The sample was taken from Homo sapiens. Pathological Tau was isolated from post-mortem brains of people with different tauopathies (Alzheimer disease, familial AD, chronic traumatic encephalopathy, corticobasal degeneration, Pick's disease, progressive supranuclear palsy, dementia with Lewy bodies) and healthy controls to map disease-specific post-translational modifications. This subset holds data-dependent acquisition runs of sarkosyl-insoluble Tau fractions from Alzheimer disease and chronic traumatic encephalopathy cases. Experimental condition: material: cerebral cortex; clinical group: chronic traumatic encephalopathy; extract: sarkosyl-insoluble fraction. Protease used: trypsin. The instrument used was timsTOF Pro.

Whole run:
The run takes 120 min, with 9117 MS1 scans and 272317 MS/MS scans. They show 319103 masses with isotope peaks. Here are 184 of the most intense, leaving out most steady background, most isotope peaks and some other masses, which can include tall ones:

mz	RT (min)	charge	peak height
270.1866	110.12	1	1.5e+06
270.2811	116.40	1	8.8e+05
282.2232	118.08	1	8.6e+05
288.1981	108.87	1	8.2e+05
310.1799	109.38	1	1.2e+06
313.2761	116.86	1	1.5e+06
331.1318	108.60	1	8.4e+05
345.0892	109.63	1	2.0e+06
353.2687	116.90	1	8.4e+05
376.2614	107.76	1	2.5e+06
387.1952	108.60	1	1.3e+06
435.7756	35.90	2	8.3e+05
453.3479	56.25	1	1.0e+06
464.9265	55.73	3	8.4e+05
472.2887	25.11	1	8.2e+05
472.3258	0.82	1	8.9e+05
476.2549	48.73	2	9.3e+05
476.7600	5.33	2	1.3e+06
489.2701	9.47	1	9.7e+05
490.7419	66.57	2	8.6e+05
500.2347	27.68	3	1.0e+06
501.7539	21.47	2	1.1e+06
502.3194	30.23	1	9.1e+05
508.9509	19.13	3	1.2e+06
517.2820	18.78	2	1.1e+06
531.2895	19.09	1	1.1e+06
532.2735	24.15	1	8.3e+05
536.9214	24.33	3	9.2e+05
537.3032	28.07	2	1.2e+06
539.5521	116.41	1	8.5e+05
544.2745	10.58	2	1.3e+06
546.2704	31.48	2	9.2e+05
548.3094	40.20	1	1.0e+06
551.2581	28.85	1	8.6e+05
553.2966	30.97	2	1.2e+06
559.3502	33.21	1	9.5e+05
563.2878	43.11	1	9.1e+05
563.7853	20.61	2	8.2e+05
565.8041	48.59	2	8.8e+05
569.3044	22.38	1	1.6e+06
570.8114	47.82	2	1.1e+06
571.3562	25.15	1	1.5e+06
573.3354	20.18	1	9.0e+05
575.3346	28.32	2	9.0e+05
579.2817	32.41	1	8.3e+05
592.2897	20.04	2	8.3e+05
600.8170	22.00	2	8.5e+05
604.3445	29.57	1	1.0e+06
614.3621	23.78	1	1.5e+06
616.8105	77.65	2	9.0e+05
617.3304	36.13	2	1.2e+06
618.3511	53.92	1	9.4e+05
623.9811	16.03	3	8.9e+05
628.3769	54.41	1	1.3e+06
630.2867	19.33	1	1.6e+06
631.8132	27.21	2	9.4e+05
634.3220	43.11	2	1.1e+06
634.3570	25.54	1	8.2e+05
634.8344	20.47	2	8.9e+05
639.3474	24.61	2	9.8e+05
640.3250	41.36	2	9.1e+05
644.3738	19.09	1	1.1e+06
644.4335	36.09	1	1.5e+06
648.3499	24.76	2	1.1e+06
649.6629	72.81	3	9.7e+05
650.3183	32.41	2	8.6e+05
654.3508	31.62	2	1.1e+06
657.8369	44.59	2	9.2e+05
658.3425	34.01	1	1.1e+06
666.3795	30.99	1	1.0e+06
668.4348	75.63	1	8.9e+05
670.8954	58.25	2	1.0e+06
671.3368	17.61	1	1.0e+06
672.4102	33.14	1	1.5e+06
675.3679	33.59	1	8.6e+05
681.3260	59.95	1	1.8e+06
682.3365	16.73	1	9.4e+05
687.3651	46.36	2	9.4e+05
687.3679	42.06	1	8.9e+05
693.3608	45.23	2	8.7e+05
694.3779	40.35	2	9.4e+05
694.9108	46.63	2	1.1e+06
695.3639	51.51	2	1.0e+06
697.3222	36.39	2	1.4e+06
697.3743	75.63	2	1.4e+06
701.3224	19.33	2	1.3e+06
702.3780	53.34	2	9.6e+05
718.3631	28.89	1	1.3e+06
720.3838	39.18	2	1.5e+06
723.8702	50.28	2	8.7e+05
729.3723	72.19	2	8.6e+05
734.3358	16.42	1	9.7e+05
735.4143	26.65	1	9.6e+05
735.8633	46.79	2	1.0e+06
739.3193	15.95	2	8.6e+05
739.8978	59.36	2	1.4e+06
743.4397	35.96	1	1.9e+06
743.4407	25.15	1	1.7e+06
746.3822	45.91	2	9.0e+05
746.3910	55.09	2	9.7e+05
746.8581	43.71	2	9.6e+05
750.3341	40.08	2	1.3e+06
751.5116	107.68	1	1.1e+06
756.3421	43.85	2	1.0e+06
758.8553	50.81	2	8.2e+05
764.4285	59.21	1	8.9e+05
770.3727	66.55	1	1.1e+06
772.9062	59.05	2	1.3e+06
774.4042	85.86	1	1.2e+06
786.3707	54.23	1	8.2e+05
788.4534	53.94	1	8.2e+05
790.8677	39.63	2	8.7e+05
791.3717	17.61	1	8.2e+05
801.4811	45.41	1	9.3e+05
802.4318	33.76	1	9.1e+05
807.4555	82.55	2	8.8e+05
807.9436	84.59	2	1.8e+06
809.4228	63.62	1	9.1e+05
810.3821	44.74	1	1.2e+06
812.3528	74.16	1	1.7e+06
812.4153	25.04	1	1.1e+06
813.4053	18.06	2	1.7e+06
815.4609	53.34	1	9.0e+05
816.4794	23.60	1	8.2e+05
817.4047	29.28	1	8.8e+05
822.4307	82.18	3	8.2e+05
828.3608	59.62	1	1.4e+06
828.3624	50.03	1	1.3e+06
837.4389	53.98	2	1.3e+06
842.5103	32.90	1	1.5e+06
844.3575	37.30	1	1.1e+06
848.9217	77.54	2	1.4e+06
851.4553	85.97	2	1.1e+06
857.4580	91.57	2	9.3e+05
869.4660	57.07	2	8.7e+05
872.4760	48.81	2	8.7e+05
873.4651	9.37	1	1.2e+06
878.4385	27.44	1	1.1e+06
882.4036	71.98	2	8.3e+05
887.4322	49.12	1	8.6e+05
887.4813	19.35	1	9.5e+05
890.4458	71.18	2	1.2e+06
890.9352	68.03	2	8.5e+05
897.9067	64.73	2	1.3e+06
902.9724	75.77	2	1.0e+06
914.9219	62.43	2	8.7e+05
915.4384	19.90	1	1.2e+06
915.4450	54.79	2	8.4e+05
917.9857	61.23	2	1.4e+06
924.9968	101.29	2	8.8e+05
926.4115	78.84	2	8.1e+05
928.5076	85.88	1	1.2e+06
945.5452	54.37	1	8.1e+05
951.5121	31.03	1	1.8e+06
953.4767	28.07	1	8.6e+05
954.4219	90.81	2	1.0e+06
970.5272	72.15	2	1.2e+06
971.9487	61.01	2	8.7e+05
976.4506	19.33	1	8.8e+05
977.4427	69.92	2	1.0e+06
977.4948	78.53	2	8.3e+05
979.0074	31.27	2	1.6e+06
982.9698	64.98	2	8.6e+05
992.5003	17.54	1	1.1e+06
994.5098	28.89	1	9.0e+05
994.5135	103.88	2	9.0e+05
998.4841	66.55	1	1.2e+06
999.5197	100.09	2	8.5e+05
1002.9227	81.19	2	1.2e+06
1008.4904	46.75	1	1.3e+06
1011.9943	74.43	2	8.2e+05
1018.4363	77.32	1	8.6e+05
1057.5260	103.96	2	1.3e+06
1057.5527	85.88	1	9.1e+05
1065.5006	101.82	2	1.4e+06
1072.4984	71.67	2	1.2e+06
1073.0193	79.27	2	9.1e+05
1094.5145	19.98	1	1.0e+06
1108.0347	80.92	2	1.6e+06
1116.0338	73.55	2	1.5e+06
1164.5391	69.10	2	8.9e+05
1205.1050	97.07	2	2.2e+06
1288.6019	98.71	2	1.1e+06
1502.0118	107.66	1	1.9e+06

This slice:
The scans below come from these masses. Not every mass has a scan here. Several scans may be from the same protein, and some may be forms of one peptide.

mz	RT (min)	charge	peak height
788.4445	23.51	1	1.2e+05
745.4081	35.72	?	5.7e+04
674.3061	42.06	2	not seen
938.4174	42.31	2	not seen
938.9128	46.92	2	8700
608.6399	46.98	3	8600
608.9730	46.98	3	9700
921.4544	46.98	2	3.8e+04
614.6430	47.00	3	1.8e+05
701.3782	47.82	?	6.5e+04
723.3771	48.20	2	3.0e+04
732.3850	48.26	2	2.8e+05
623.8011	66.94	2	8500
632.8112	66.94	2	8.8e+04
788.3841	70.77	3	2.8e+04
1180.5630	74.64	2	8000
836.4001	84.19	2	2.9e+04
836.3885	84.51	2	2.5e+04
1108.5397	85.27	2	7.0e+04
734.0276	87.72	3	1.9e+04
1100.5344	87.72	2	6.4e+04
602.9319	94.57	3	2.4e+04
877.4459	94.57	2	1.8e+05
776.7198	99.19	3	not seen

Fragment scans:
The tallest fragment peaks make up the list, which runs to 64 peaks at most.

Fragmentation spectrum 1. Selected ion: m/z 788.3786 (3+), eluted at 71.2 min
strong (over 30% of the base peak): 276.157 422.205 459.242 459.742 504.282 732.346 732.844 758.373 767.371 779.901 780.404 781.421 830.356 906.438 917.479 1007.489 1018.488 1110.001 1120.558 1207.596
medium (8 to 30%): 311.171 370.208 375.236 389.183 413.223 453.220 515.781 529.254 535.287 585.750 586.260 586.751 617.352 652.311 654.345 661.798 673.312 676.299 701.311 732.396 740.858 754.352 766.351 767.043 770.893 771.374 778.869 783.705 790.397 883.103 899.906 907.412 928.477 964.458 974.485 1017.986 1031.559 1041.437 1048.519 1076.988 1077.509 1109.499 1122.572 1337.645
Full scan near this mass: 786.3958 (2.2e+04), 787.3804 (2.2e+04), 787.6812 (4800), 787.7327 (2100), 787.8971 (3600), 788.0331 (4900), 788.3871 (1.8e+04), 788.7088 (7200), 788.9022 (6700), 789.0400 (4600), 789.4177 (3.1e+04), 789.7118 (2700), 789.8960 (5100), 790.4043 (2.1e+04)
Peak annotations: 276.16 [y2]; 617.35 [y5]; 780.40 [y6]; 917.48 [y7]; 459.24 [y7^2+]; 515.78 [y8^2+]; 767.37 [y12^2+]; 701.31 [b6]; 830.36 [b7]; 1041.44 [b9]; 585.75 [b10^2+]; 758.37 [y12-H2O^2+]; 1109.50 [y18-H2O^2+]; 1110.00 [y18-NH3^2+]; 673.31 [a6]; 754.35 [int PNEYIH]
Proposed peptide: [+27.9949]-VAMSHFEPNEYIHYDLLEK (confidence 0.55) or VAMS[+27.9949]HFEPNEYIHYDLLEK (confidence 0.30)
Protein: Aconitate hydratase, mitochondrial (ACO2, Q99798)

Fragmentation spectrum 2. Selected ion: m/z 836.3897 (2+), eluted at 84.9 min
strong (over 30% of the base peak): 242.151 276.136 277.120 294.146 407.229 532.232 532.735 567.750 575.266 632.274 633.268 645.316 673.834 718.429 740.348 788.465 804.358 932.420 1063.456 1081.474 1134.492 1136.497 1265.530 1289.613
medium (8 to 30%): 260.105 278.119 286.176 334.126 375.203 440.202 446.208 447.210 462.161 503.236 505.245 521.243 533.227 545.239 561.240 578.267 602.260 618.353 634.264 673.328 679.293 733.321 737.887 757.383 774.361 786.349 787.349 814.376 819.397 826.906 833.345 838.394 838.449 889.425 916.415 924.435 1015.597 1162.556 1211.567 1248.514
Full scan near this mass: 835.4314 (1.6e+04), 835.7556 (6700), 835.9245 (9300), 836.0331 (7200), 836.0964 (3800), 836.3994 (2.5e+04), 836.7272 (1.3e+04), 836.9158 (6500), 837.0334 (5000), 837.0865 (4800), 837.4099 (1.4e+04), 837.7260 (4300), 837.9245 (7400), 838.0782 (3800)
Peak annotations: 294.15 [y2]; 407.23 [y3]; 740.35 [y6]; 446.21 [b4]; 561.24 [b5]; 632.27 [b6]; 733.32 [b7]; 804.36 [b8]; 932.42 [b9]; 1063.46 [b10]; 1134.49 [b11]; 1265.53 [b12]; 276.14 [y2-H2O]; 277.12 [y2-NH3]; 521.24 [y4-NH3]; 786.35 [b8-H2O]; 1248.51 [b12-NH3]; 334.13 [int MAM]; 447.21 [int MAML]
Proposed peptide: VAM[+15.9949]QDATAQMAMLQF (confidence 0.99)
Protein: Aconitate hydratase, mitochondrial (ACO2, Q99798)

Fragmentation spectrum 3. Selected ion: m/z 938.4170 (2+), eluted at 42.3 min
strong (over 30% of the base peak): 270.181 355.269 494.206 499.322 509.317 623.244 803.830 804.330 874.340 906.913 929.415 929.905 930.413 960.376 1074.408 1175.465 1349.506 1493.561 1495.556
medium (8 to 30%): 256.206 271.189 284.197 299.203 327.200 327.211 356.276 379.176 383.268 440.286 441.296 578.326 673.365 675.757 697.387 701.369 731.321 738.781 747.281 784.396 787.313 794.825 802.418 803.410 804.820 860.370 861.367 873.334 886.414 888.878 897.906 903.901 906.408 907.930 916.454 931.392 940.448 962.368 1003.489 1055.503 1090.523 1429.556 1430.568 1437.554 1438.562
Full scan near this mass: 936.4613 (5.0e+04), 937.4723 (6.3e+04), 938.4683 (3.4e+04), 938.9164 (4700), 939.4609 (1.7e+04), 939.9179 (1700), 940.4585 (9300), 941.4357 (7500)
Peak annotations: 379.18 [y3]; 494.21 [y4]; 623.24 [y5]; 873.33 [y7]; 960.38 [y8]; 1074.41 [y9]; 1175.47 [y10]; 1349.51 [y11]; 1493.56 [y13]; 747.28 [y13^2+]; 803.83 [y14^2+]; 860.37 [y15^2+]; 888.88 [y16^2+]; 270.18 [b3]; 383.27 [b4]; 440.29 [b5]; 701.37 [b7]; 802.42 [b8]; 916.45 [b9]; 1003.49 [b10]; 1090.52 [b11]; 1429.56 [y13-CH4SO]; 738.78 [y13-NH3^2+]; 794.83 [y14-H2O^2+]; 784.40 [b8-H2O]; 355.27 [a4]; 673.37 [a7]; 906.41 [parent-CH4SO^2+]; 929.42 [parent-H2O^2+]; 929.91 [parent-NH3^2+]; 284.20 [int GLI]; 804.33 [y14^2+ iso1]; 906.91 [parent-CH4SO^2+ iso1]; 930.41 [parent-NH3^2+ iso1]; 1430.57 [y13-CH4SO iso1]
Proposed peptide: VGLIGSC[+71.0371]TNSSYEDM[+15.9949]GR (confidence 0.99)
Protein: Aconitate hydratase, mitochondrial (ACO2, Q99798)

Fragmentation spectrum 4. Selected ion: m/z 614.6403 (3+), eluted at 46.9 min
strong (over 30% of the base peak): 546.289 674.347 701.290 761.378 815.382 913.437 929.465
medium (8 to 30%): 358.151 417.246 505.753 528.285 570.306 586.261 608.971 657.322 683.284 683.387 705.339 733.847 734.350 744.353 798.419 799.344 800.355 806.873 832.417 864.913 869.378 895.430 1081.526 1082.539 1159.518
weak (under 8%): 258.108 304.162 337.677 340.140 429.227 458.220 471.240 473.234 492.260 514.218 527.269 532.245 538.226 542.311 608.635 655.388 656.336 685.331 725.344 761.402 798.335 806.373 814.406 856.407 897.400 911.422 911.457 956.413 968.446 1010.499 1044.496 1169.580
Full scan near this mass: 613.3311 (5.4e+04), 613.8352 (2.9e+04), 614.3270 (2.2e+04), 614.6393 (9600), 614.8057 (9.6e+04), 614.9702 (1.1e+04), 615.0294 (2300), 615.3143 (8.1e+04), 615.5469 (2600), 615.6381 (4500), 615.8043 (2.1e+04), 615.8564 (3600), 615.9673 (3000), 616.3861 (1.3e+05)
Peak annotations: 304.16 [y2]; 417.25 [y3]; 546.29 [y4]; 674.35 [y5]; 337.68 [y5^2+]; 761.38 [y6]; 832.42 [y7]; 929.47 [y8]; 1044.50 [y9]; 1159.52 [y10]; 705.34 [y12^2+]; 733.85 [y13^2+]; 815.38 [y14^2+]; 864.91 [y15^2+]; 570.31 [b5]; 683.39 [b6]; 798.42 [b7]; 913.44 [b8]; 1010.50 [b9]; 505.75 [b9^2+]; 1081.53 [b10]; 528.29 [y4-H2O]; 656.34 [y5-H2O]; 657.32 [y5-NH3]; 744.35 [y6-NH3]; 814.41 [y7-H2O]; 911.46 [y8-H2O]; 806.37 [y14-H2O^2+]; 806.87 [y14-NH3^2+]; 856.41 [y15-NH3^2+]; 895.43 [b8-H2O]; 542.31 [a5]; 655.39 [a6]; 608.64 [parent-H2O^3+]; 608.97 [parent-NH3^3+]; 258.11 [int QE]; 358.15 [int YGH]; 734.35 [y13^2+ iso1]; 1082.54 [b10 iso1]
Proposed peptide: IVYGHLDDPASQEIER (confidence 0.99)
Protein: Aconitate hydratase, mitochondrial (ACO2, Q99798)

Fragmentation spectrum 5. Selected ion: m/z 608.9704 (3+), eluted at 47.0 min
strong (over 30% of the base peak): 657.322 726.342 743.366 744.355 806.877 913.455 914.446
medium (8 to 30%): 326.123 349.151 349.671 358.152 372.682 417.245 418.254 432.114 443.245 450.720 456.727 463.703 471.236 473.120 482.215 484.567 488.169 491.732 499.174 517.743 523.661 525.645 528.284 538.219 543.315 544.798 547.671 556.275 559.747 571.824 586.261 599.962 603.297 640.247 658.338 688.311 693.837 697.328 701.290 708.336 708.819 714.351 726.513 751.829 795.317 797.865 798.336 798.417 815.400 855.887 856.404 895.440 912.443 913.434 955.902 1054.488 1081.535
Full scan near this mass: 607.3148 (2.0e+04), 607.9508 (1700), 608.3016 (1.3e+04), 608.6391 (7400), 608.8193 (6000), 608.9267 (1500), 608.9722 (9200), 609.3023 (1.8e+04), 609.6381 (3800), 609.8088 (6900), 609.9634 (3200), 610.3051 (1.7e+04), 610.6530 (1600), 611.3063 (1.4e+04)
Compared with scan 4, the neutral mass is about 17.01 Da lighter. Recurring here: scan 4's b7, b8, b10 and y3. Moved by the same mass, divided by the ion's charge: that scan's y5 to 657.32, y6 to 744.36, y7 to 815.40, y8 to 912.44, y14^2+ to 806.88.
Peak annotations: 417.25 [y3]; 657.32 [y5]; 744.36 [y6]; 372.68 [y6^2+]; 815.40 [y7]; 912.44 [y8]; 456.73 [y8^2+]; 806.88 [y14^2+]; 856.40 [y15^2+]; 798.42 [b7]; 913.43 [b8]; 1081.54 [b10]; 528.28 [y4-H2O]; 726.34 [y6-H2O]; 688.31 [y12-NH3^2+]; 797.87 [y14-H2O^2+]; 895.44 [b8-H2O]; 603.30 [parent-NH3^3+]; 358.15 [int YGH]; 471.24 [int YGHL]
Proposed peptide: IVYGHLDDPASQ[-17.0265]EIER (confidence 0.75)
Protein: Aconitate hydratase, mitochondrial (ACO2, Q99798), if the peptide is right

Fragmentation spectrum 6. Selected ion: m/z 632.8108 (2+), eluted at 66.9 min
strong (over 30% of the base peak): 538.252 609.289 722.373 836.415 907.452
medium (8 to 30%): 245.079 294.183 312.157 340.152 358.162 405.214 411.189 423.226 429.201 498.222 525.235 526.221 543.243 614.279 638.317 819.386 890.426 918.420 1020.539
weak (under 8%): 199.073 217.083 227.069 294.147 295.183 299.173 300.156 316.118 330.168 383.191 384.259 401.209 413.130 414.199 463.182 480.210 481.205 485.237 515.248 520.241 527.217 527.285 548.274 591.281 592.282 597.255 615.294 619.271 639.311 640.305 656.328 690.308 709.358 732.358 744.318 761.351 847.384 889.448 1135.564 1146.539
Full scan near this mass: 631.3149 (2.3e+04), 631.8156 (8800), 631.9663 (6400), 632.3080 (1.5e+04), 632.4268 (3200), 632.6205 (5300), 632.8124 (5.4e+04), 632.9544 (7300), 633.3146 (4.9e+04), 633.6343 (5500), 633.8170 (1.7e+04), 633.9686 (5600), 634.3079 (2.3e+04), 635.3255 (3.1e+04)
Peak annotations: 294.18 [y2]; 423.23 [y3]; 538.25 [y4]; 609.29 [y5]; 722.37 [y6]; 836.42 [y7]; 907.45 [y8]; 1020.54 [y9]; 1135.56 [y10]; 245.08 [b2]; 358.16 [b3]; 429.20 [b4]; 543.24 [b5]; 656.33 [b6]; 405.21 [y3-H2O]; 520.24 [y4-H2O]; 591.28 [y5-H2O]; 819.39 [y7-NH3]; 889.45 [y8-H2O]; 890.43 [y8-NH3]; 227.07 [b2-H2O]; 340.15 [b3-H2O]; 411.19 [b4-H2O]; 525.24 [b5-H2O]; 526.22 [b5-NH3]; 638.32 [b6-H2O]; 709.36 [b7-H2O]; 217.08 [a2]; 330.17 [a3]; 515.25 [a5]; 299.17 [int IAN]; 300.16 [int DIA]; 414.20 [int DIAN]; 463.18 [int ADEF]
Proposed peptide: EDIANLADEFK (confidence 0.99)
Protein: Aconitate hydratase, mitochondrial (ACO2, Q99798)

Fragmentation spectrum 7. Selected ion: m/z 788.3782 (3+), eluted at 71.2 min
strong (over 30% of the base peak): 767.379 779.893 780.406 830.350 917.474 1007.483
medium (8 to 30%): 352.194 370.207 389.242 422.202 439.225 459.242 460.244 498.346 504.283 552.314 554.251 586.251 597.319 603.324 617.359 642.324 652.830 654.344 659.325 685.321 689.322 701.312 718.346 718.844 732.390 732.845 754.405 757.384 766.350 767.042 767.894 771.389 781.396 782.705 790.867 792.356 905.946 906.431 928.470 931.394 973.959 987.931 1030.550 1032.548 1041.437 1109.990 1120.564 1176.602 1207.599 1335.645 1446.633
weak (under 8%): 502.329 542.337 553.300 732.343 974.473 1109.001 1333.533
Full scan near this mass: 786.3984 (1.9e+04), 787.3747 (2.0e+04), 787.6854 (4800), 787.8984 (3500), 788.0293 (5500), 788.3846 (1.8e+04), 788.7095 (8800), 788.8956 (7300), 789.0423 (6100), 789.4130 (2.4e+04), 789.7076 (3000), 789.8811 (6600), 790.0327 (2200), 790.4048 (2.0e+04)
Peak annotations: 389.24 [y3]; 502.33 [y4]; 617.36 [y5]; 780.41 [y6]; 917.47 [y7]; 459.24 [y7^2+]; 1030.55 [y8]; 597.32 [y9^2+]; 718.84 [y11^2+]; 767.38 [y12^2+]; 973.96 [y15^2+]; 701.31 [b6]; 830.35 [b7]; 1041.44 [b9]; 1333.53 [b11]; 1446.63 [b12]; 792.36 [b13^2+]; 931.39 [b15^2+]; 987.93 [b16^2+]; 1109.00 [b18^2+]; 1176.60 [y9-NH3]; 652.83 [y10-H2O^2+]; 1109.99 [y18-NH3^2+]; 782.71 [parent-NH3^3+]
Proposed peptide: [+27.9949]-VAMSHFEPNEYIHYDLLEK (confidence 0.45) or VAMS[+27.9949]HFEPNEYIHYDLLEK (confidence 0.30)
Protein: Aconitate hydratase, mitochondrial (ACO2, Q99798), if the peptide is right

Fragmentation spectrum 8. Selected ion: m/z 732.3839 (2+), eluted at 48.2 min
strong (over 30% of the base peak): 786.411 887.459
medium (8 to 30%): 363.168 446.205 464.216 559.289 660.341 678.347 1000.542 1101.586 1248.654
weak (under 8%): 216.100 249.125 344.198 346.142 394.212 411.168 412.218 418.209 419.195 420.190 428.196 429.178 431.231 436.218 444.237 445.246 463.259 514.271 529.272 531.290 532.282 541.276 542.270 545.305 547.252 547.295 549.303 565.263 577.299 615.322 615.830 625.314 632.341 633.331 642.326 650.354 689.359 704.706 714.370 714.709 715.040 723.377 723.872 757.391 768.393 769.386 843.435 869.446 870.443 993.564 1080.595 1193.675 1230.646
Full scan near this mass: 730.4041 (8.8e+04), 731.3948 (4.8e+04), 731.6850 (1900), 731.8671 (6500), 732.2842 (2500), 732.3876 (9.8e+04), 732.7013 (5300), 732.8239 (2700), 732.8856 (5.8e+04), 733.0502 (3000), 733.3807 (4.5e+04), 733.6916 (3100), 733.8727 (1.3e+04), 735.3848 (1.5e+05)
Peak annotations: 545.31 [y4]; 632.34 [y5]; 689.36 [y6]; 786.41 [y7]; 887.46 [y8]; 444.24 [y8^2+]; 1000.54 [y9]; 1101.59 [y10]; 1248.65 [y11]; 216.10 [b2]; 363.17 [b3]; 464.22 [b4]; 577.30 [b5]; 678.35 [b6]; 768.39 [y7-H2O]; 769.39 [y7-NH3]; 869.45 [y8-H2O]; 870.44 [y8-NH3]; 1230.65 [y11-H2O]; 615.83 [y11-H2O^2+]; 346.14 [b3-NH3]; 446.21 [b4-H2O]; 559.29 [b5-H2O]; 660.34 [b6-H2O]; 757.39 [b7-H2O]; 436.22 [a4]; 549.30 [a5]; 650.35 [a6]; 723.38 [parent-H2O^2+]; 723.87 [parent-NH3^2+]; 249.13 [int FT]; 463.26 [int FTIT]
Proposed peptide: SQFTITPGSEQIR (confidence 0.99)
Protein: Aconitate hydratase, mitochondrial (ACO2, Q99798)

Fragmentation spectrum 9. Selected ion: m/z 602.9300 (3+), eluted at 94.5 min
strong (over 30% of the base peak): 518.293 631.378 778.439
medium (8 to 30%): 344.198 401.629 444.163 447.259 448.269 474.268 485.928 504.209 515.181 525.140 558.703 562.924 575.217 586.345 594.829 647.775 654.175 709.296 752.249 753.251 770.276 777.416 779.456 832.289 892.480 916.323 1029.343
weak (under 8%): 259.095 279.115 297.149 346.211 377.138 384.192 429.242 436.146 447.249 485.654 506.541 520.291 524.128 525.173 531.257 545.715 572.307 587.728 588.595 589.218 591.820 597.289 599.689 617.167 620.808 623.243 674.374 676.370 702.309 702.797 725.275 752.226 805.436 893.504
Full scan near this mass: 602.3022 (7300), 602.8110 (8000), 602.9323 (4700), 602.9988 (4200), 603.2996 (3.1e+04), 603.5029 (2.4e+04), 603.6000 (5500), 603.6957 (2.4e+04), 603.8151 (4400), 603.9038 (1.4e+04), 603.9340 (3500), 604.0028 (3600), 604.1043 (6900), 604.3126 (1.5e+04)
Peak annotations: 346.21 [y4]; 447.26 [y5]; 518.29 [y6]; 631.38 [y7]; 778.44 [y8]; 892.48 [y9]; 524.13 [b4]; 752.25 [b6]; 1029.34 [b8]; 429.24 [y5-H2O]
Proposed peptide: DINQEVYNFLATAGAK with an iron(III) ion in place of three protons (+52.911 Da); the site is not settled (confidence 0.90)
Protein: Aconitate hydratase, mitochondrial (ACO2, Q99798)

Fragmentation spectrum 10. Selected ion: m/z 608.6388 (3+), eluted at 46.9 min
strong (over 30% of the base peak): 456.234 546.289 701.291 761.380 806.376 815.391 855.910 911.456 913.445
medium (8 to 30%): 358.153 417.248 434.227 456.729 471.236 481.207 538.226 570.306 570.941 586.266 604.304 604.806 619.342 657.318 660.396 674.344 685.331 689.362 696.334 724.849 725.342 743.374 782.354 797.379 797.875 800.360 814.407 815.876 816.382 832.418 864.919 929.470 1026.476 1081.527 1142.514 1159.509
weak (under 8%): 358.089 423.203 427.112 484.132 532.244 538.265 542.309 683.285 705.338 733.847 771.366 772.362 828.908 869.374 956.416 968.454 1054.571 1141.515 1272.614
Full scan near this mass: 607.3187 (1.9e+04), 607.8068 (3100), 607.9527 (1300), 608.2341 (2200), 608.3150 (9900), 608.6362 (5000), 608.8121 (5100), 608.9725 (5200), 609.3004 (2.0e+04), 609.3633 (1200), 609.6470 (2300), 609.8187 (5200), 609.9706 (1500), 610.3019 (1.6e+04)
Peak annotations: no ion series assigned
Proposed peptide: no reliable match

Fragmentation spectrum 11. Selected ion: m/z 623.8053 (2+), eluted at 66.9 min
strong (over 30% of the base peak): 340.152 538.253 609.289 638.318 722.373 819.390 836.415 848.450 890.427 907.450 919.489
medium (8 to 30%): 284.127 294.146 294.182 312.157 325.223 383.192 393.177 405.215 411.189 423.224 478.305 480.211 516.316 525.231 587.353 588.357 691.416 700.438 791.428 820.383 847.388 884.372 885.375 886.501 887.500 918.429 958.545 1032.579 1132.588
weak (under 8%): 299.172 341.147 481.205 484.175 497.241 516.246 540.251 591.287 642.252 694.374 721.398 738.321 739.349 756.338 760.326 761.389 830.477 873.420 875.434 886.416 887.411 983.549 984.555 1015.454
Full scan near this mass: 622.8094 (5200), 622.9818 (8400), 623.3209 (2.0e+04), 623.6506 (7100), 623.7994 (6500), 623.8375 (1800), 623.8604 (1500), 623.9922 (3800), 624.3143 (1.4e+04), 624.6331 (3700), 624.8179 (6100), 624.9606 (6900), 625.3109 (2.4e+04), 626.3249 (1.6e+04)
Compared with scan 6, the neutral mass is about 18.01 Da lighter. The peaks in common include scan 6's y2, y3, y4, y5, y6, y7 and y8. Moved by the same mass: scan 6's b3 to 340.15, b4 to 411.19, b5 to 525.23, b6 to 638.32.
Peak annotations: 294.18 [y2]; 423.22 [y3]; 538.25 [y4]; 609.29 [y5]; 722.37 [y6]; 836.42 [y7]; 907.45 [y8]; 340.15 [b3]; 411.19 [b4]; 525.23 [b5]; 638.32 [b6]; 405.22 [y3-H2O]; 819.39 [y7-NH3]; 890.43 [y8-NH3]; 393.18 [b4-H2O]; 312.16 [a3]; 383.19 [a4]; 299.17 [int IAN]
Proposed peptide: [-18.0106]-EDIANLADEFK (confidence 0.75)
Protein: Aconitate hydratase, mitochondrial (ACO2, Q99798), if the peptide is right

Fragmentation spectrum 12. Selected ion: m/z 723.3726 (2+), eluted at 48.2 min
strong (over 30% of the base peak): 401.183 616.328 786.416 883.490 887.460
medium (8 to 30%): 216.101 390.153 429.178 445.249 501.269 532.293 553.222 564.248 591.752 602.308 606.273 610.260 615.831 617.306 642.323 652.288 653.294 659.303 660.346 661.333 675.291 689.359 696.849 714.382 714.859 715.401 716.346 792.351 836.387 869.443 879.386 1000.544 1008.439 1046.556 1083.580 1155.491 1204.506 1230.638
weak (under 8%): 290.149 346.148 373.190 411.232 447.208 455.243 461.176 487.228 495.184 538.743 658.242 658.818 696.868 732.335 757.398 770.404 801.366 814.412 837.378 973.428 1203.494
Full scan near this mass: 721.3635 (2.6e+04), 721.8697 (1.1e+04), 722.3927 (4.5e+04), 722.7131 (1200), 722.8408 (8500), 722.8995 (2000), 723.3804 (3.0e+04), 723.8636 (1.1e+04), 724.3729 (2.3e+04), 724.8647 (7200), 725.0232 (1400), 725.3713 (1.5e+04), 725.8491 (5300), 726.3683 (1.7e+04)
Against scan 8, the neutral mass is about 18.02 Da lighter. Recurring here: scan 8's b2, y6, y7, y8 and y9. Moved by the same mass: scan 8's y10 to 1083.58, y11 to 1230.64.
Peak annotations: 689.36 [y6]; 786.42 [y7]; 887.46 [y8]; 1000.54 [y9]; 1083.58 [y10]; 1230.64 [y11]; 615.83 [y11^2+]; 216.10 [b2]; 660.35 [b6]; 757.40 [b7]; 814.41 [b8]; 869.44 [y8-H2O]; 429.18 [b4-NH3]; 642.32 [b6-H2O]; 714.38 [parent-H2O^2+]; 714.86 [parent-NH3^2+]; 445.25 [int FT[-18.0106]IT]; 616.33 [y11^2+ iso1]
Proposed peptide: SQFT[-18.0106]ITPGSEQIR (confidence 0.90)
Protein: Aconitate hydratase, mitochondrial (ACO2, Q99798)

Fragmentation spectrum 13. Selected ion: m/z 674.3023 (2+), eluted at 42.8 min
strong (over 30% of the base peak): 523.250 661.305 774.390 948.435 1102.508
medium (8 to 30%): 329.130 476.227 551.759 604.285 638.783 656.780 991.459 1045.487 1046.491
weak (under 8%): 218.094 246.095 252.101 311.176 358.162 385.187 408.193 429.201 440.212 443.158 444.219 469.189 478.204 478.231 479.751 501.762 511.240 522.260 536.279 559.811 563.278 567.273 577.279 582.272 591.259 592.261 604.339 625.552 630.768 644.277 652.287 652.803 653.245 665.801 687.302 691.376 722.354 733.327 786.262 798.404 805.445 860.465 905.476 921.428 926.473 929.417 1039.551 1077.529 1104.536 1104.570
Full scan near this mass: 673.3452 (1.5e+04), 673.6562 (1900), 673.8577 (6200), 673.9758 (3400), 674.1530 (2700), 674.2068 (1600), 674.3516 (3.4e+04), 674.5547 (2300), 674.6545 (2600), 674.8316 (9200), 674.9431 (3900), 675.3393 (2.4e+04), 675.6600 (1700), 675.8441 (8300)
Peak annotations: 476.23 [y3]; 604.29 [y4]; 661.31 [y5]; 774.39 [y6]; 948.44 [y7]; 1045.49 [y8]; 523.25 [y8^2+]; 1102.51 [y9]; 551.76 [y9^2+]; 638.78 [y10^2+]; 246.10 [b2]; 687.30 [b6]; 644.28 [y5-NH3]; 218.09 [a2]; 329.13 [int C[+71.0371]GP]; 1046.49 [y8 iso1]
Proposed peptide: AC[+71.0371]GPC[+71.0371]IGQWDR (confidence 0.99)
Protein: Aconitate hydratase, mitochondrial (ACO2, Q99798)

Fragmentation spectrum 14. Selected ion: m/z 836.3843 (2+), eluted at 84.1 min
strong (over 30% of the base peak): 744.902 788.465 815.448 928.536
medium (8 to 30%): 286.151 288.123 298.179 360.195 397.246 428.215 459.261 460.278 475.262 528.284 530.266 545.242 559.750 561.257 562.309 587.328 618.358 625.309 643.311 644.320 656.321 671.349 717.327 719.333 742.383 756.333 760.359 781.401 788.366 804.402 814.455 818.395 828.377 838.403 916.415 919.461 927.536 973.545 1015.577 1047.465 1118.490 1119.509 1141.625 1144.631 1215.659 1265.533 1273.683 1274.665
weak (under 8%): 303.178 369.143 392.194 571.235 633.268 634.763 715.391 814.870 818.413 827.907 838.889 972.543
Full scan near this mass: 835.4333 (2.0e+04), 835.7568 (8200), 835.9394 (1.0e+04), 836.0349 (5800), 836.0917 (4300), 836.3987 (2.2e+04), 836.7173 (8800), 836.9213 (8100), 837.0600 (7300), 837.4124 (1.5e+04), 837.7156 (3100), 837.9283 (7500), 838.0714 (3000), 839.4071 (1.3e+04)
Peak annotations: 625.31 [y5]; 756.33 [y6]; 545.24 [b5]; 717.33 [b7]; 788.37 [b8]; 916.42 [b9]; 1047.47 [b10]; 1118.49 [b11]; 1265.53 [b12]
Proposed peptide: VAMQDATAQMAM[+15.9949]LQF (confidence 0.90)
Protein: Aconitate hydratase, mitochondrial (ACO2, Q99798)

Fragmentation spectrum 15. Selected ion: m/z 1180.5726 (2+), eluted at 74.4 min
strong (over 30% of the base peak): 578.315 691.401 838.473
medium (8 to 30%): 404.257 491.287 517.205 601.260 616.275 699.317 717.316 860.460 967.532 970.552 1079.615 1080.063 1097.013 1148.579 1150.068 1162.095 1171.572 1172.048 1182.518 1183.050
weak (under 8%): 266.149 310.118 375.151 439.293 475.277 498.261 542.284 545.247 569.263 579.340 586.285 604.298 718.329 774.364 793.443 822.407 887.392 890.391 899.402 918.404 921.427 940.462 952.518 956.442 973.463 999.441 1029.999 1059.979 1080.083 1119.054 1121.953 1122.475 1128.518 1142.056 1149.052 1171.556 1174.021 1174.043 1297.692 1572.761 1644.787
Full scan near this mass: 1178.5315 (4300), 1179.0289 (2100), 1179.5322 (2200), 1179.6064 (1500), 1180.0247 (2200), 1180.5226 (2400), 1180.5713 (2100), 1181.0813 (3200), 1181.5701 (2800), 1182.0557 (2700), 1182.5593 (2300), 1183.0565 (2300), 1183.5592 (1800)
Peak annotations: 404.26 [y4]; 491.29 [y5]; 578.32 [y6]; 691.40 [y7]; 838.47 [y8]; 1079.62 [y10]; 1297.69 [y12]; 1572.76 [y14]; 822.41 [y15^2+]; 1030.00 [y19^2+]; 545.25 [b5]; 616.28 [b6]; 717.32 [b7]; 699.32 [b7-H2O]; 899.40 [b9-NH3]; 1148.58 [parent-CH4SO^2+]; 1171.56 [parent-H2O^2+]; 1172.05 [parent-NH3^2+]
Proposed peptide: VAMQDATAQM[+15.9949]AM[+15.9949]LQFISSGLSK (confidence 0.99)
Protein: Aconitate hydratase, mitochondrial (ACO2, Q99798)

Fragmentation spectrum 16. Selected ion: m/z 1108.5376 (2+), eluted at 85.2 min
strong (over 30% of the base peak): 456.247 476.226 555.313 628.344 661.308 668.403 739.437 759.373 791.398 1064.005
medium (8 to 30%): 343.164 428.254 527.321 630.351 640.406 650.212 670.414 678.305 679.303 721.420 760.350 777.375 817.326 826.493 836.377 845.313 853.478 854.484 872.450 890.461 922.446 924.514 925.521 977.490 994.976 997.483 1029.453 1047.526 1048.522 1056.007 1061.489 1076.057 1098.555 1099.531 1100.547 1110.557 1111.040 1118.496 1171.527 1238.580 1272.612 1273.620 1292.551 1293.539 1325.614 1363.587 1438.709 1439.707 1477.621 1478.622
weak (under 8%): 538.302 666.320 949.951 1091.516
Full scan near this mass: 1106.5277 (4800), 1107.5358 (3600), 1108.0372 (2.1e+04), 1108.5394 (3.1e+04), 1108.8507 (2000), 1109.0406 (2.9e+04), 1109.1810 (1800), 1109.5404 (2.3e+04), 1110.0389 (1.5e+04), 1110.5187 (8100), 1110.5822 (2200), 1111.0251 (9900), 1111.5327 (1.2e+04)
Peak annotations: 476.23 [y3]; 661.31 [y5]; 1061.49 [y8]; 1118.50 [y9]; 1292.55 [y10]; 1363.59 [y11]; 1477.62 [y12]; 343.16 [b4]; 456.25 [b5]; 555.31 [b6]; 668.40 [b7]; 739.44 [b8]; 853.48 [b9]; 924.51 [b10]; 1098.56 [b11]; 721.42 [b8-H2O]; 527.32 [a6]; 640.41 [a7]; 1099.53 [parent-H2O^2+]; 925.52 [b10 iso1]; 1478.62 [y12 iso1]
Proposed peptide: DLGGIVLANAC[+71.0371]GP[+15.9949]C[+71.0371]IGQWDR (confidence 0.75)
Protein: Aconitate hydratase, mitochondrial (ACO2, Q99798), if the peptide is right

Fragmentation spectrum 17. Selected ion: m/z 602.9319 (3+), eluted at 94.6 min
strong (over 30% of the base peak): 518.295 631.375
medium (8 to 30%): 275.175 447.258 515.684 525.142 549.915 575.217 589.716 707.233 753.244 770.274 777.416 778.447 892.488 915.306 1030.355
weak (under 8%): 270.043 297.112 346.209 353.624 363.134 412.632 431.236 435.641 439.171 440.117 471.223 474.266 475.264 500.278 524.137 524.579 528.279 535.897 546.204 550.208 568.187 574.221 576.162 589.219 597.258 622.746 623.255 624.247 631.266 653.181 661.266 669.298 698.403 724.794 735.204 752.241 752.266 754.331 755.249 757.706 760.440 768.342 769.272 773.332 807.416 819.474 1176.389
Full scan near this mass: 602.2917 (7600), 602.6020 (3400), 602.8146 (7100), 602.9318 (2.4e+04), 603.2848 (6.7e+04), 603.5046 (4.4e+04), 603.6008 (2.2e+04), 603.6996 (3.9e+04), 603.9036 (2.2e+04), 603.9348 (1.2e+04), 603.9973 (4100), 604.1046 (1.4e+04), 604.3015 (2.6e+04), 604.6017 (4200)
Same precursor as scan 9 and at about the same time. A modification may sit on another residue here, which would move the fragments between the two sites. The peaks in common include scan 9's b6, y4, y5, y6, y7, y8 and y9.
Peak annotations: 275.18 [y3]; 346.21 [y4]; 447.26 [y5]; 518.30 [y6]; 631.38 [y7]; 778.45 [y8]; 892.49 [y9]; 528.28 [y10^2+]; 471.22 [b4]; 653.18 [b5]; 752.24 [b6]; 915.31 [b7]; 500.28 [y6-H2O]; 760.44 [y8-H2O]; 735.20 [b6-NH3]; 597.26 [parent-NH3^3+]
Proposed peptide: DINQEVYNFLATAGAK with an iron(III) ion in place of three protons (+52.911 Da); the site is not settled (confidence 0.90)
Protein: Aconitate hydratase, mitochondrial (ACO2, Q99798)

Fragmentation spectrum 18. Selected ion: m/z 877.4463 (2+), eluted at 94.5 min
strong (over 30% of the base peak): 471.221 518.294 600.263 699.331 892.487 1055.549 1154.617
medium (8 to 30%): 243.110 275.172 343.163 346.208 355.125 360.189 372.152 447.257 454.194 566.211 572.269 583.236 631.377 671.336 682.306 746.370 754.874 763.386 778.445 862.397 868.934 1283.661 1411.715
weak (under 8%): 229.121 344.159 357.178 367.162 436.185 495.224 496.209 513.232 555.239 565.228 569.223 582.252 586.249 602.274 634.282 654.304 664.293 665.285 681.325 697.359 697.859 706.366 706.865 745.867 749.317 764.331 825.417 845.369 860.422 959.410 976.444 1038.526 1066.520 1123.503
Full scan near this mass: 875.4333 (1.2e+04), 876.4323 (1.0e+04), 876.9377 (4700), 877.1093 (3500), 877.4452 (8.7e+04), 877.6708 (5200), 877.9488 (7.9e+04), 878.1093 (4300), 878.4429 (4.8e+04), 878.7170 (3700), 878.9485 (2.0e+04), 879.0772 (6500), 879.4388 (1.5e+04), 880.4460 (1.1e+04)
Compared with scan 9, this peptide measures about 52.89 Da lighter. The peaks in common include scan 9's y4, y5, y6, y7, y8 and y9. Shifted by that mass: that scan's b8 to 976.44.
Peak annotations: 275.17 [y3]; 346.21 [y4]; 447.26 [y5]; 518.29 [y6]; 631.38 [y7]; 778.45 [y8]; 892.49 [y9]; 1055.55 [y10]; 1154.62 [y11]; 1283.66 [y12]; 1411.72 [y13]; 706.37 [y13^2+]; 763.39 [y14^2+]; 229.12 [b2]; 343.16 [b3]; 471.22 [b4]; 600.26 [b5]; 699.33 [b6]; 862.40 [b7]; 976.44 [b8]; 1123.50 [b9]; 1038.53 [y10-NH3]; 697.36 [y13-H2O^2+]; 697.86 [y13-NH3^2+]; 754.87 [y14-NH3^2+]; 454.19 [b4-NH3]; 582.25 [b5-H2O]; 583.24 [b5-NH3]; 681.33 [b6-H2O]; 682.31 [b6-NH3]; 845.37 [b7-NH3]; 959.41 [b8-NH3]; 572.27 [a5]; 671.34 [a6]; 868.93 [parent-NH3^2+]; 243.11 [int NQ]; 357.18 [int QEV]; 372.15 [int NQE]; 706.87 [y13^2+ iso1]
Proposed peptide: DINQEVYNFLATAGAK (confidence 0.99)
Protein: Aconitate hydratase, mitochondrial (ACO2, Q99798)

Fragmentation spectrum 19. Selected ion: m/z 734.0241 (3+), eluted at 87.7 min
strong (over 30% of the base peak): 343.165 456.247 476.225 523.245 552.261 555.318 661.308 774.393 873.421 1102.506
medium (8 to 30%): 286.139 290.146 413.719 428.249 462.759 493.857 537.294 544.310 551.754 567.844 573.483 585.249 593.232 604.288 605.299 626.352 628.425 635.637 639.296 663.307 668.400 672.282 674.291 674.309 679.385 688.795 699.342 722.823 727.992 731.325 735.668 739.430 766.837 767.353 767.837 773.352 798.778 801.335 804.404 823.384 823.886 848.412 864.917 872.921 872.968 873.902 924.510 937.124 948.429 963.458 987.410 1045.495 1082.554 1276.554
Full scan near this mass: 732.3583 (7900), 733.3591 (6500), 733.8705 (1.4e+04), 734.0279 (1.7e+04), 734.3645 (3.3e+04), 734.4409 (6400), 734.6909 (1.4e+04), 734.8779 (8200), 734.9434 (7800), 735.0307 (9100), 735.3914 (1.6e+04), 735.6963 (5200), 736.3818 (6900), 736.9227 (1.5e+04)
Against scan 13, the neutral mass is about 852.46 Da heavier. The peaks in common include scan 13's y4, y5, y6, y7, y8, y8^2+, y9 and y9^2+.
Peak annotations: 290.15 [y2]; 476.23 [y3]; 604.29 [y4]; 661.31 [y5]; 774.39 [y6]; 948.43 [y7]; 1045.50 [y8]; 523.25 [y8^2+]; 1102.51 [y9]; 551.75 [y9^2+]; 1276.55 [y10]; 674.31 [y11^2+]; 731.33 [y12^2+]; 766.84 [y13^2+]; 823.38 [y14^2+]; 872.92 [y15^2+]; 286.14 [b3]; 343.17 [b4]; 456.25 [b5]; 555.32 [b6]; 668.40 [b7]; 739.43 [b8]; 924.51 [b10]; 537.29 [b6-H2O]; 428.25 [a5]; 823.89 [y14^2+ iso1]
Proposed peptide: DLGGIVLANAC[+71.0371]GPC[+71.0371]IGQWDR (confidence 0.99)
Protein: Aconitate hydratase, mitochondrial (ACO2, Q99798)

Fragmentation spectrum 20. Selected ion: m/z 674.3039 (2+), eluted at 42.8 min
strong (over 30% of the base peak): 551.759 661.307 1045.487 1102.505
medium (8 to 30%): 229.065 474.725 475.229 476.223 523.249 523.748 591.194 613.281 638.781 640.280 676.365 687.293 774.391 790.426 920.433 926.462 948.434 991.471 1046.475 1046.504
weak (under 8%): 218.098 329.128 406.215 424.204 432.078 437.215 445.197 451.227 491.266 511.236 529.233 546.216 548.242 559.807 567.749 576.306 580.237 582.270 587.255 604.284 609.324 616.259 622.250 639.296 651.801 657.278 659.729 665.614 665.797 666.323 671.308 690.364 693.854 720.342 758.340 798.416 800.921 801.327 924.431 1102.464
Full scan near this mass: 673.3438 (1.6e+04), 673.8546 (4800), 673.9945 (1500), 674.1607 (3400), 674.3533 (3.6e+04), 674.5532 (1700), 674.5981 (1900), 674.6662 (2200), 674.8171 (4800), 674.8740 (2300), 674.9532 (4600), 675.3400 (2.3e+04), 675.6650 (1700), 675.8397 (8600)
The same precursor as scan 13 and at about the same time. Recurring here: that scan's y5, y6, y7, y8, y8^2+, y9, y9^2+ and y10^2+.
Peak annotations: 476.22 [y3]; 604.28 [y4]; 661.31 [y5]; 774.39 [y6]; 948.43 [y7]; 474.73 [y7^2+]; 1045.49 [y8]; 523.25 [y8^2+]; 1102.51 [y9]; 551.76 [y9^2+]; 638.78 [y10^2+]; 687.29 [b6]; 587.26 [y4-NH3]; 218.10 [a2]; 665.80 [parent-NH3^2+]; 329.13 [int C[+71.0371]GP]; 475.23 [y7^2+ iso1]
Proposed peptide: AC[+71.0371]GPC[+71.0371]IGQWDR (confidence 0.99)
Protein: Aconitate hydratase, mitochondrial (ACO2, Q99798)

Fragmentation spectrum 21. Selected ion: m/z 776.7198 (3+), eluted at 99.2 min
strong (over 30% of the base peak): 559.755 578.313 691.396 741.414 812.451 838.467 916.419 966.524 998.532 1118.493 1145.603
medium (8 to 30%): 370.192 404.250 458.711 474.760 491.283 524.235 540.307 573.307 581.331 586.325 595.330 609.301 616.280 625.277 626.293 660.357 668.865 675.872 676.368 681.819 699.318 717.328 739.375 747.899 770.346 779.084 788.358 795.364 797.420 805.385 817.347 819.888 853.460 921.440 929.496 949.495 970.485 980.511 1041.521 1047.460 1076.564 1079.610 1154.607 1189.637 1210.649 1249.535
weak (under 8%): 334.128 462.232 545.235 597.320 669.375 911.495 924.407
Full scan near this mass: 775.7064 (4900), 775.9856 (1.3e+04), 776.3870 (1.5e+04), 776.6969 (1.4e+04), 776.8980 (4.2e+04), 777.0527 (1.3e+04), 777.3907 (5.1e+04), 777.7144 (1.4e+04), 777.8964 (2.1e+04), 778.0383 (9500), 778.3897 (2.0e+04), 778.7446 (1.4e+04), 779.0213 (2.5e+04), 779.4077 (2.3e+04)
Relative to scan 15, this peptide measures about 31.99 Da lighter. Shared peaks include that scan's b6, b7, y4, y5, y6, y7, y8 and y10.
Peak annotations: 404.25 [y4]; 491.28 [y5]; 578.31 [y6]; 691.40 [y7]; 838.47 [y8]; 966.52 [y9]; 1079.61 [y10]; 540.31 [y10^2+]; 1210.65 [y11]; 545.24 [b5]; 616.28 [b6]; 717.33 [b7]; 788.36 [b8]; 916.42 [b9]; 1047.46 [b10]; 1118.49 [b11]; 1249.54 [b12]; 949.50 [y9-NH3]; 474.76 [y9-H2O^2+]; 597.32 [y11-NH3^2+]; 699.32 [b7-H2O]; 770.35 [b8-H2O]; 334.13 [int MAM]
Proposed peptide: VAMQDATAQMAMLQFISSGLSK (confidence 0.99)
Protein: Aconitate hydratase, mitochondrial (ACO2, Q99798)
Apparently also in the isolation window: AFVHWYVGEGMEEGEFSEAR, charge 3, m/z 777.34; its peaks: 462.23 [y4]; 609.30 [y5]; 795.36 [y7]; 924.41 [y8]

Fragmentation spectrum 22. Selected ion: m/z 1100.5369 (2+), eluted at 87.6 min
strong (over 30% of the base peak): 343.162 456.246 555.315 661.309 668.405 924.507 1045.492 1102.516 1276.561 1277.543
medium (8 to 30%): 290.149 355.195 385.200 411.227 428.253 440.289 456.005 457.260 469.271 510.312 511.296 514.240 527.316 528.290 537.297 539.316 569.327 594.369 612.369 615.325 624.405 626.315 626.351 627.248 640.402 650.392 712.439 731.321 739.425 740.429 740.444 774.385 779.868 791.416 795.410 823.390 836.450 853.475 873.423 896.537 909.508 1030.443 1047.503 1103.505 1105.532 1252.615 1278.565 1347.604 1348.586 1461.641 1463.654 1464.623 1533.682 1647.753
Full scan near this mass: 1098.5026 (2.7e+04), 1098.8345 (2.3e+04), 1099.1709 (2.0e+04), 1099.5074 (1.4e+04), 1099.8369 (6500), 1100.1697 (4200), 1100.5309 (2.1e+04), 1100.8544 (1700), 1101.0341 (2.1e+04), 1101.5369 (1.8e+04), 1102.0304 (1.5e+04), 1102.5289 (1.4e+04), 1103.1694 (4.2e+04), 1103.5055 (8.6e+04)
The same neutral mass as scan 19, at another charge and at about the same time. Recurring here: scan 19's y2, y5, y6, y8, y9, y10, y12^2+ and y14^2+.
Peak annotations: 290.15 [y2]; 661.31 [y5]; 774.39 [y6]; 1045.49 [y8]; 1102.52 [y9]; 1276.56 [y10]; 1347.60 [y11]; 1461.64 [y12]; 731.32 [y12^2+]; 823.39 [y14^2+]; 343.16 [b4]; 456.25 [b5]; 555.32 [b6]; 668.41 [b7]; 739.43 [b8]; 853.48 [b9]; 924.51 [b10]; 1252.62 [b13]; 537.30 [b6-H2O]; 650.39 [b7-H2O]; 836.45 [b9-NH3]; 428.25 [a5]; 527.32 [a6]; 640.40 [a7]
Proposed peptide: DLGGIVLANAC[+71.0371]GPC[+71.0371]IGQWDR (confidence 0.99)
Protein: Aconitate hydratase, mitochondrial (ACO2, Q99798)

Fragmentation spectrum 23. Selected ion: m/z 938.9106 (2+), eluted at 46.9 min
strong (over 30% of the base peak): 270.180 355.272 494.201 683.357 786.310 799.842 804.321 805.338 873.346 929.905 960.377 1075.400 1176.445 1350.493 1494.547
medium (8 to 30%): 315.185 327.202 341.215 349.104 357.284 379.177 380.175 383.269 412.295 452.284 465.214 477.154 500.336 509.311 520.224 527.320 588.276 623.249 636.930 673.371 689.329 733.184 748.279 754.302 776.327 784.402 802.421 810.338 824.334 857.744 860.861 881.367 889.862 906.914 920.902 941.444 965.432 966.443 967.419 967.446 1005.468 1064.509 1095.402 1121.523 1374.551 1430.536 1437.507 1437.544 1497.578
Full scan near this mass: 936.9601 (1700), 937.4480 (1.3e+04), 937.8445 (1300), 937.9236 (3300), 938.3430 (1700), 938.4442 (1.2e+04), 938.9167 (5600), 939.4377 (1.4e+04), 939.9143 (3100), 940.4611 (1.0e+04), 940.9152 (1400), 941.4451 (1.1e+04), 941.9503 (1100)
Compared with scan 3, the neutral mass is about 0.99 Da heavier. Recurring here: scan 3's b3, b4, b8, y3, y4, y5, y7 and y8. Shifted by that mass, divided by the ion's charge: that scan's y9 to 1075.40, y10 to 1176.45, y11 to 1350.49, y13 to 1494.55, y14^2+ to 804.32.
Peak annotations: 379.18 [y3]; 494.20 [y4]; 623.25 [y5]; 786.31 [y6]; 873.35 [y7]; 960.38 [y8]; 1075.40 [y9]; 1176.45 [y10]; 1350.49 [y11]; 1437.51 [y12]; 1494.55 [y13]; 804.32 [y14^2+]; 860.86 [y15^2+]; 270.18 [b3]; 383.27 [b4]; 527.32 [b6]; 802.42 [b8]; 509.31 [b6-H2O]; 683.36 [b7-H2O]; 784.40 [b8-H2O]; 355.27 [a4]; 906.91 [parent-CH4SO^2+]; 929.91 [parent-H2O^2+]
Proposed peptide: VGLIGSC[+71.0371]TN[+0.9840]SSYEDM[+15.9949]GR (confidence 0.99)
Protein: Aconitate hydratase, mitochondrial (ACO2, Q99798)

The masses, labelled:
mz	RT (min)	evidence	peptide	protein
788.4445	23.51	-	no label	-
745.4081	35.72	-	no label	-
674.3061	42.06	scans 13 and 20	AC[+71.0371]GPC[+71.0371]IGQWDR	ACO2
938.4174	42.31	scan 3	VGLIGSC[+71.0371]TNSSYEDM[+15.9949]GR	ACO2
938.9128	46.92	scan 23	VGLIGSC[+71.0371]TN[+0.9840]SSYEDM[+15.9949]GR	ACO2
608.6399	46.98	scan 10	no label	-
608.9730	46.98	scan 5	IVYGHLDDPASQ[-17.0265]EIER (uncertain)	ACO2, if the peptide is right
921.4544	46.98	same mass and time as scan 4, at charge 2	IVYGHLDDPASQEIER	ACO2
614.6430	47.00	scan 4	IVYGHLDDPASQEIER	ACO2
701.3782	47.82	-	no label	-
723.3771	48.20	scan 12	SQFT[-18.0106]ITPGSEQIR	ACO2
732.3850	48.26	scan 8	SQFTITPGSEQIR	ACO2
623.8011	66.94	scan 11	[-18.0106]-EDIANLADEFK (uncertain)	ACO2, if the peptide is right
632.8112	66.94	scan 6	EDIANLADEFK	ACO2
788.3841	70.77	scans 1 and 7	[+27.9949]-VAMSHFEPNEYIHYDLLEK (site uncertain)	ACO2
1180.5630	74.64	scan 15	VAMQDATAQM[+15.9949]AM[+15.9949]LQFISSGLSK	ACO2
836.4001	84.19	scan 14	VAMQDATAQMAM[+15.9949]LQF	ACO2
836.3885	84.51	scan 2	VAM[+15.9949]QDATAQMAMLQF	ACO2
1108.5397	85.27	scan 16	DLGGIVLANAC[+71.0371]GP[+15.9949]C[+71.0371]IGQWDR (uncertain)	ACO2, if the peptide is right
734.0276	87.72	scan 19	DLGGIVLANAC[+71.0371]GPC[+71.0371]IGQWDR	ACO2
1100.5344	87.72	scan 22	DLGGIVLANAC[+71.0371]GPC[+71.0371]IGQWDR	ACO2
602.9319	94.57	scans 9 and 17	DINQEVYNFLATAGAK with an iron(III) ion in place of three protons (+52.911 Da) (unlocalised)	ACO2
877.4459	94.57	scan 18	DINQEVYNFLATAGAK	ACO2
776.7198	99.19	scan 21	VAMQDATAQMAMLQFISSGLSK	ACO2

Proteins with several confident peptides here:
- Scans 1, 2, 3, 4, 6, 8, 9, 12, 13, 14, 15, 17, 18, 19, 20, 21, 22 and 23: 10 peptides of Aconitate hydratase, mitochondrial (ACO2, Q99798). These scans cover residues 32-50, 69-84, 96-117, 145-160, 313-323, 379-395, 412-424 and 438-457 of its 780 residues. Scans 5, 7, 11 and 16 may belong here too.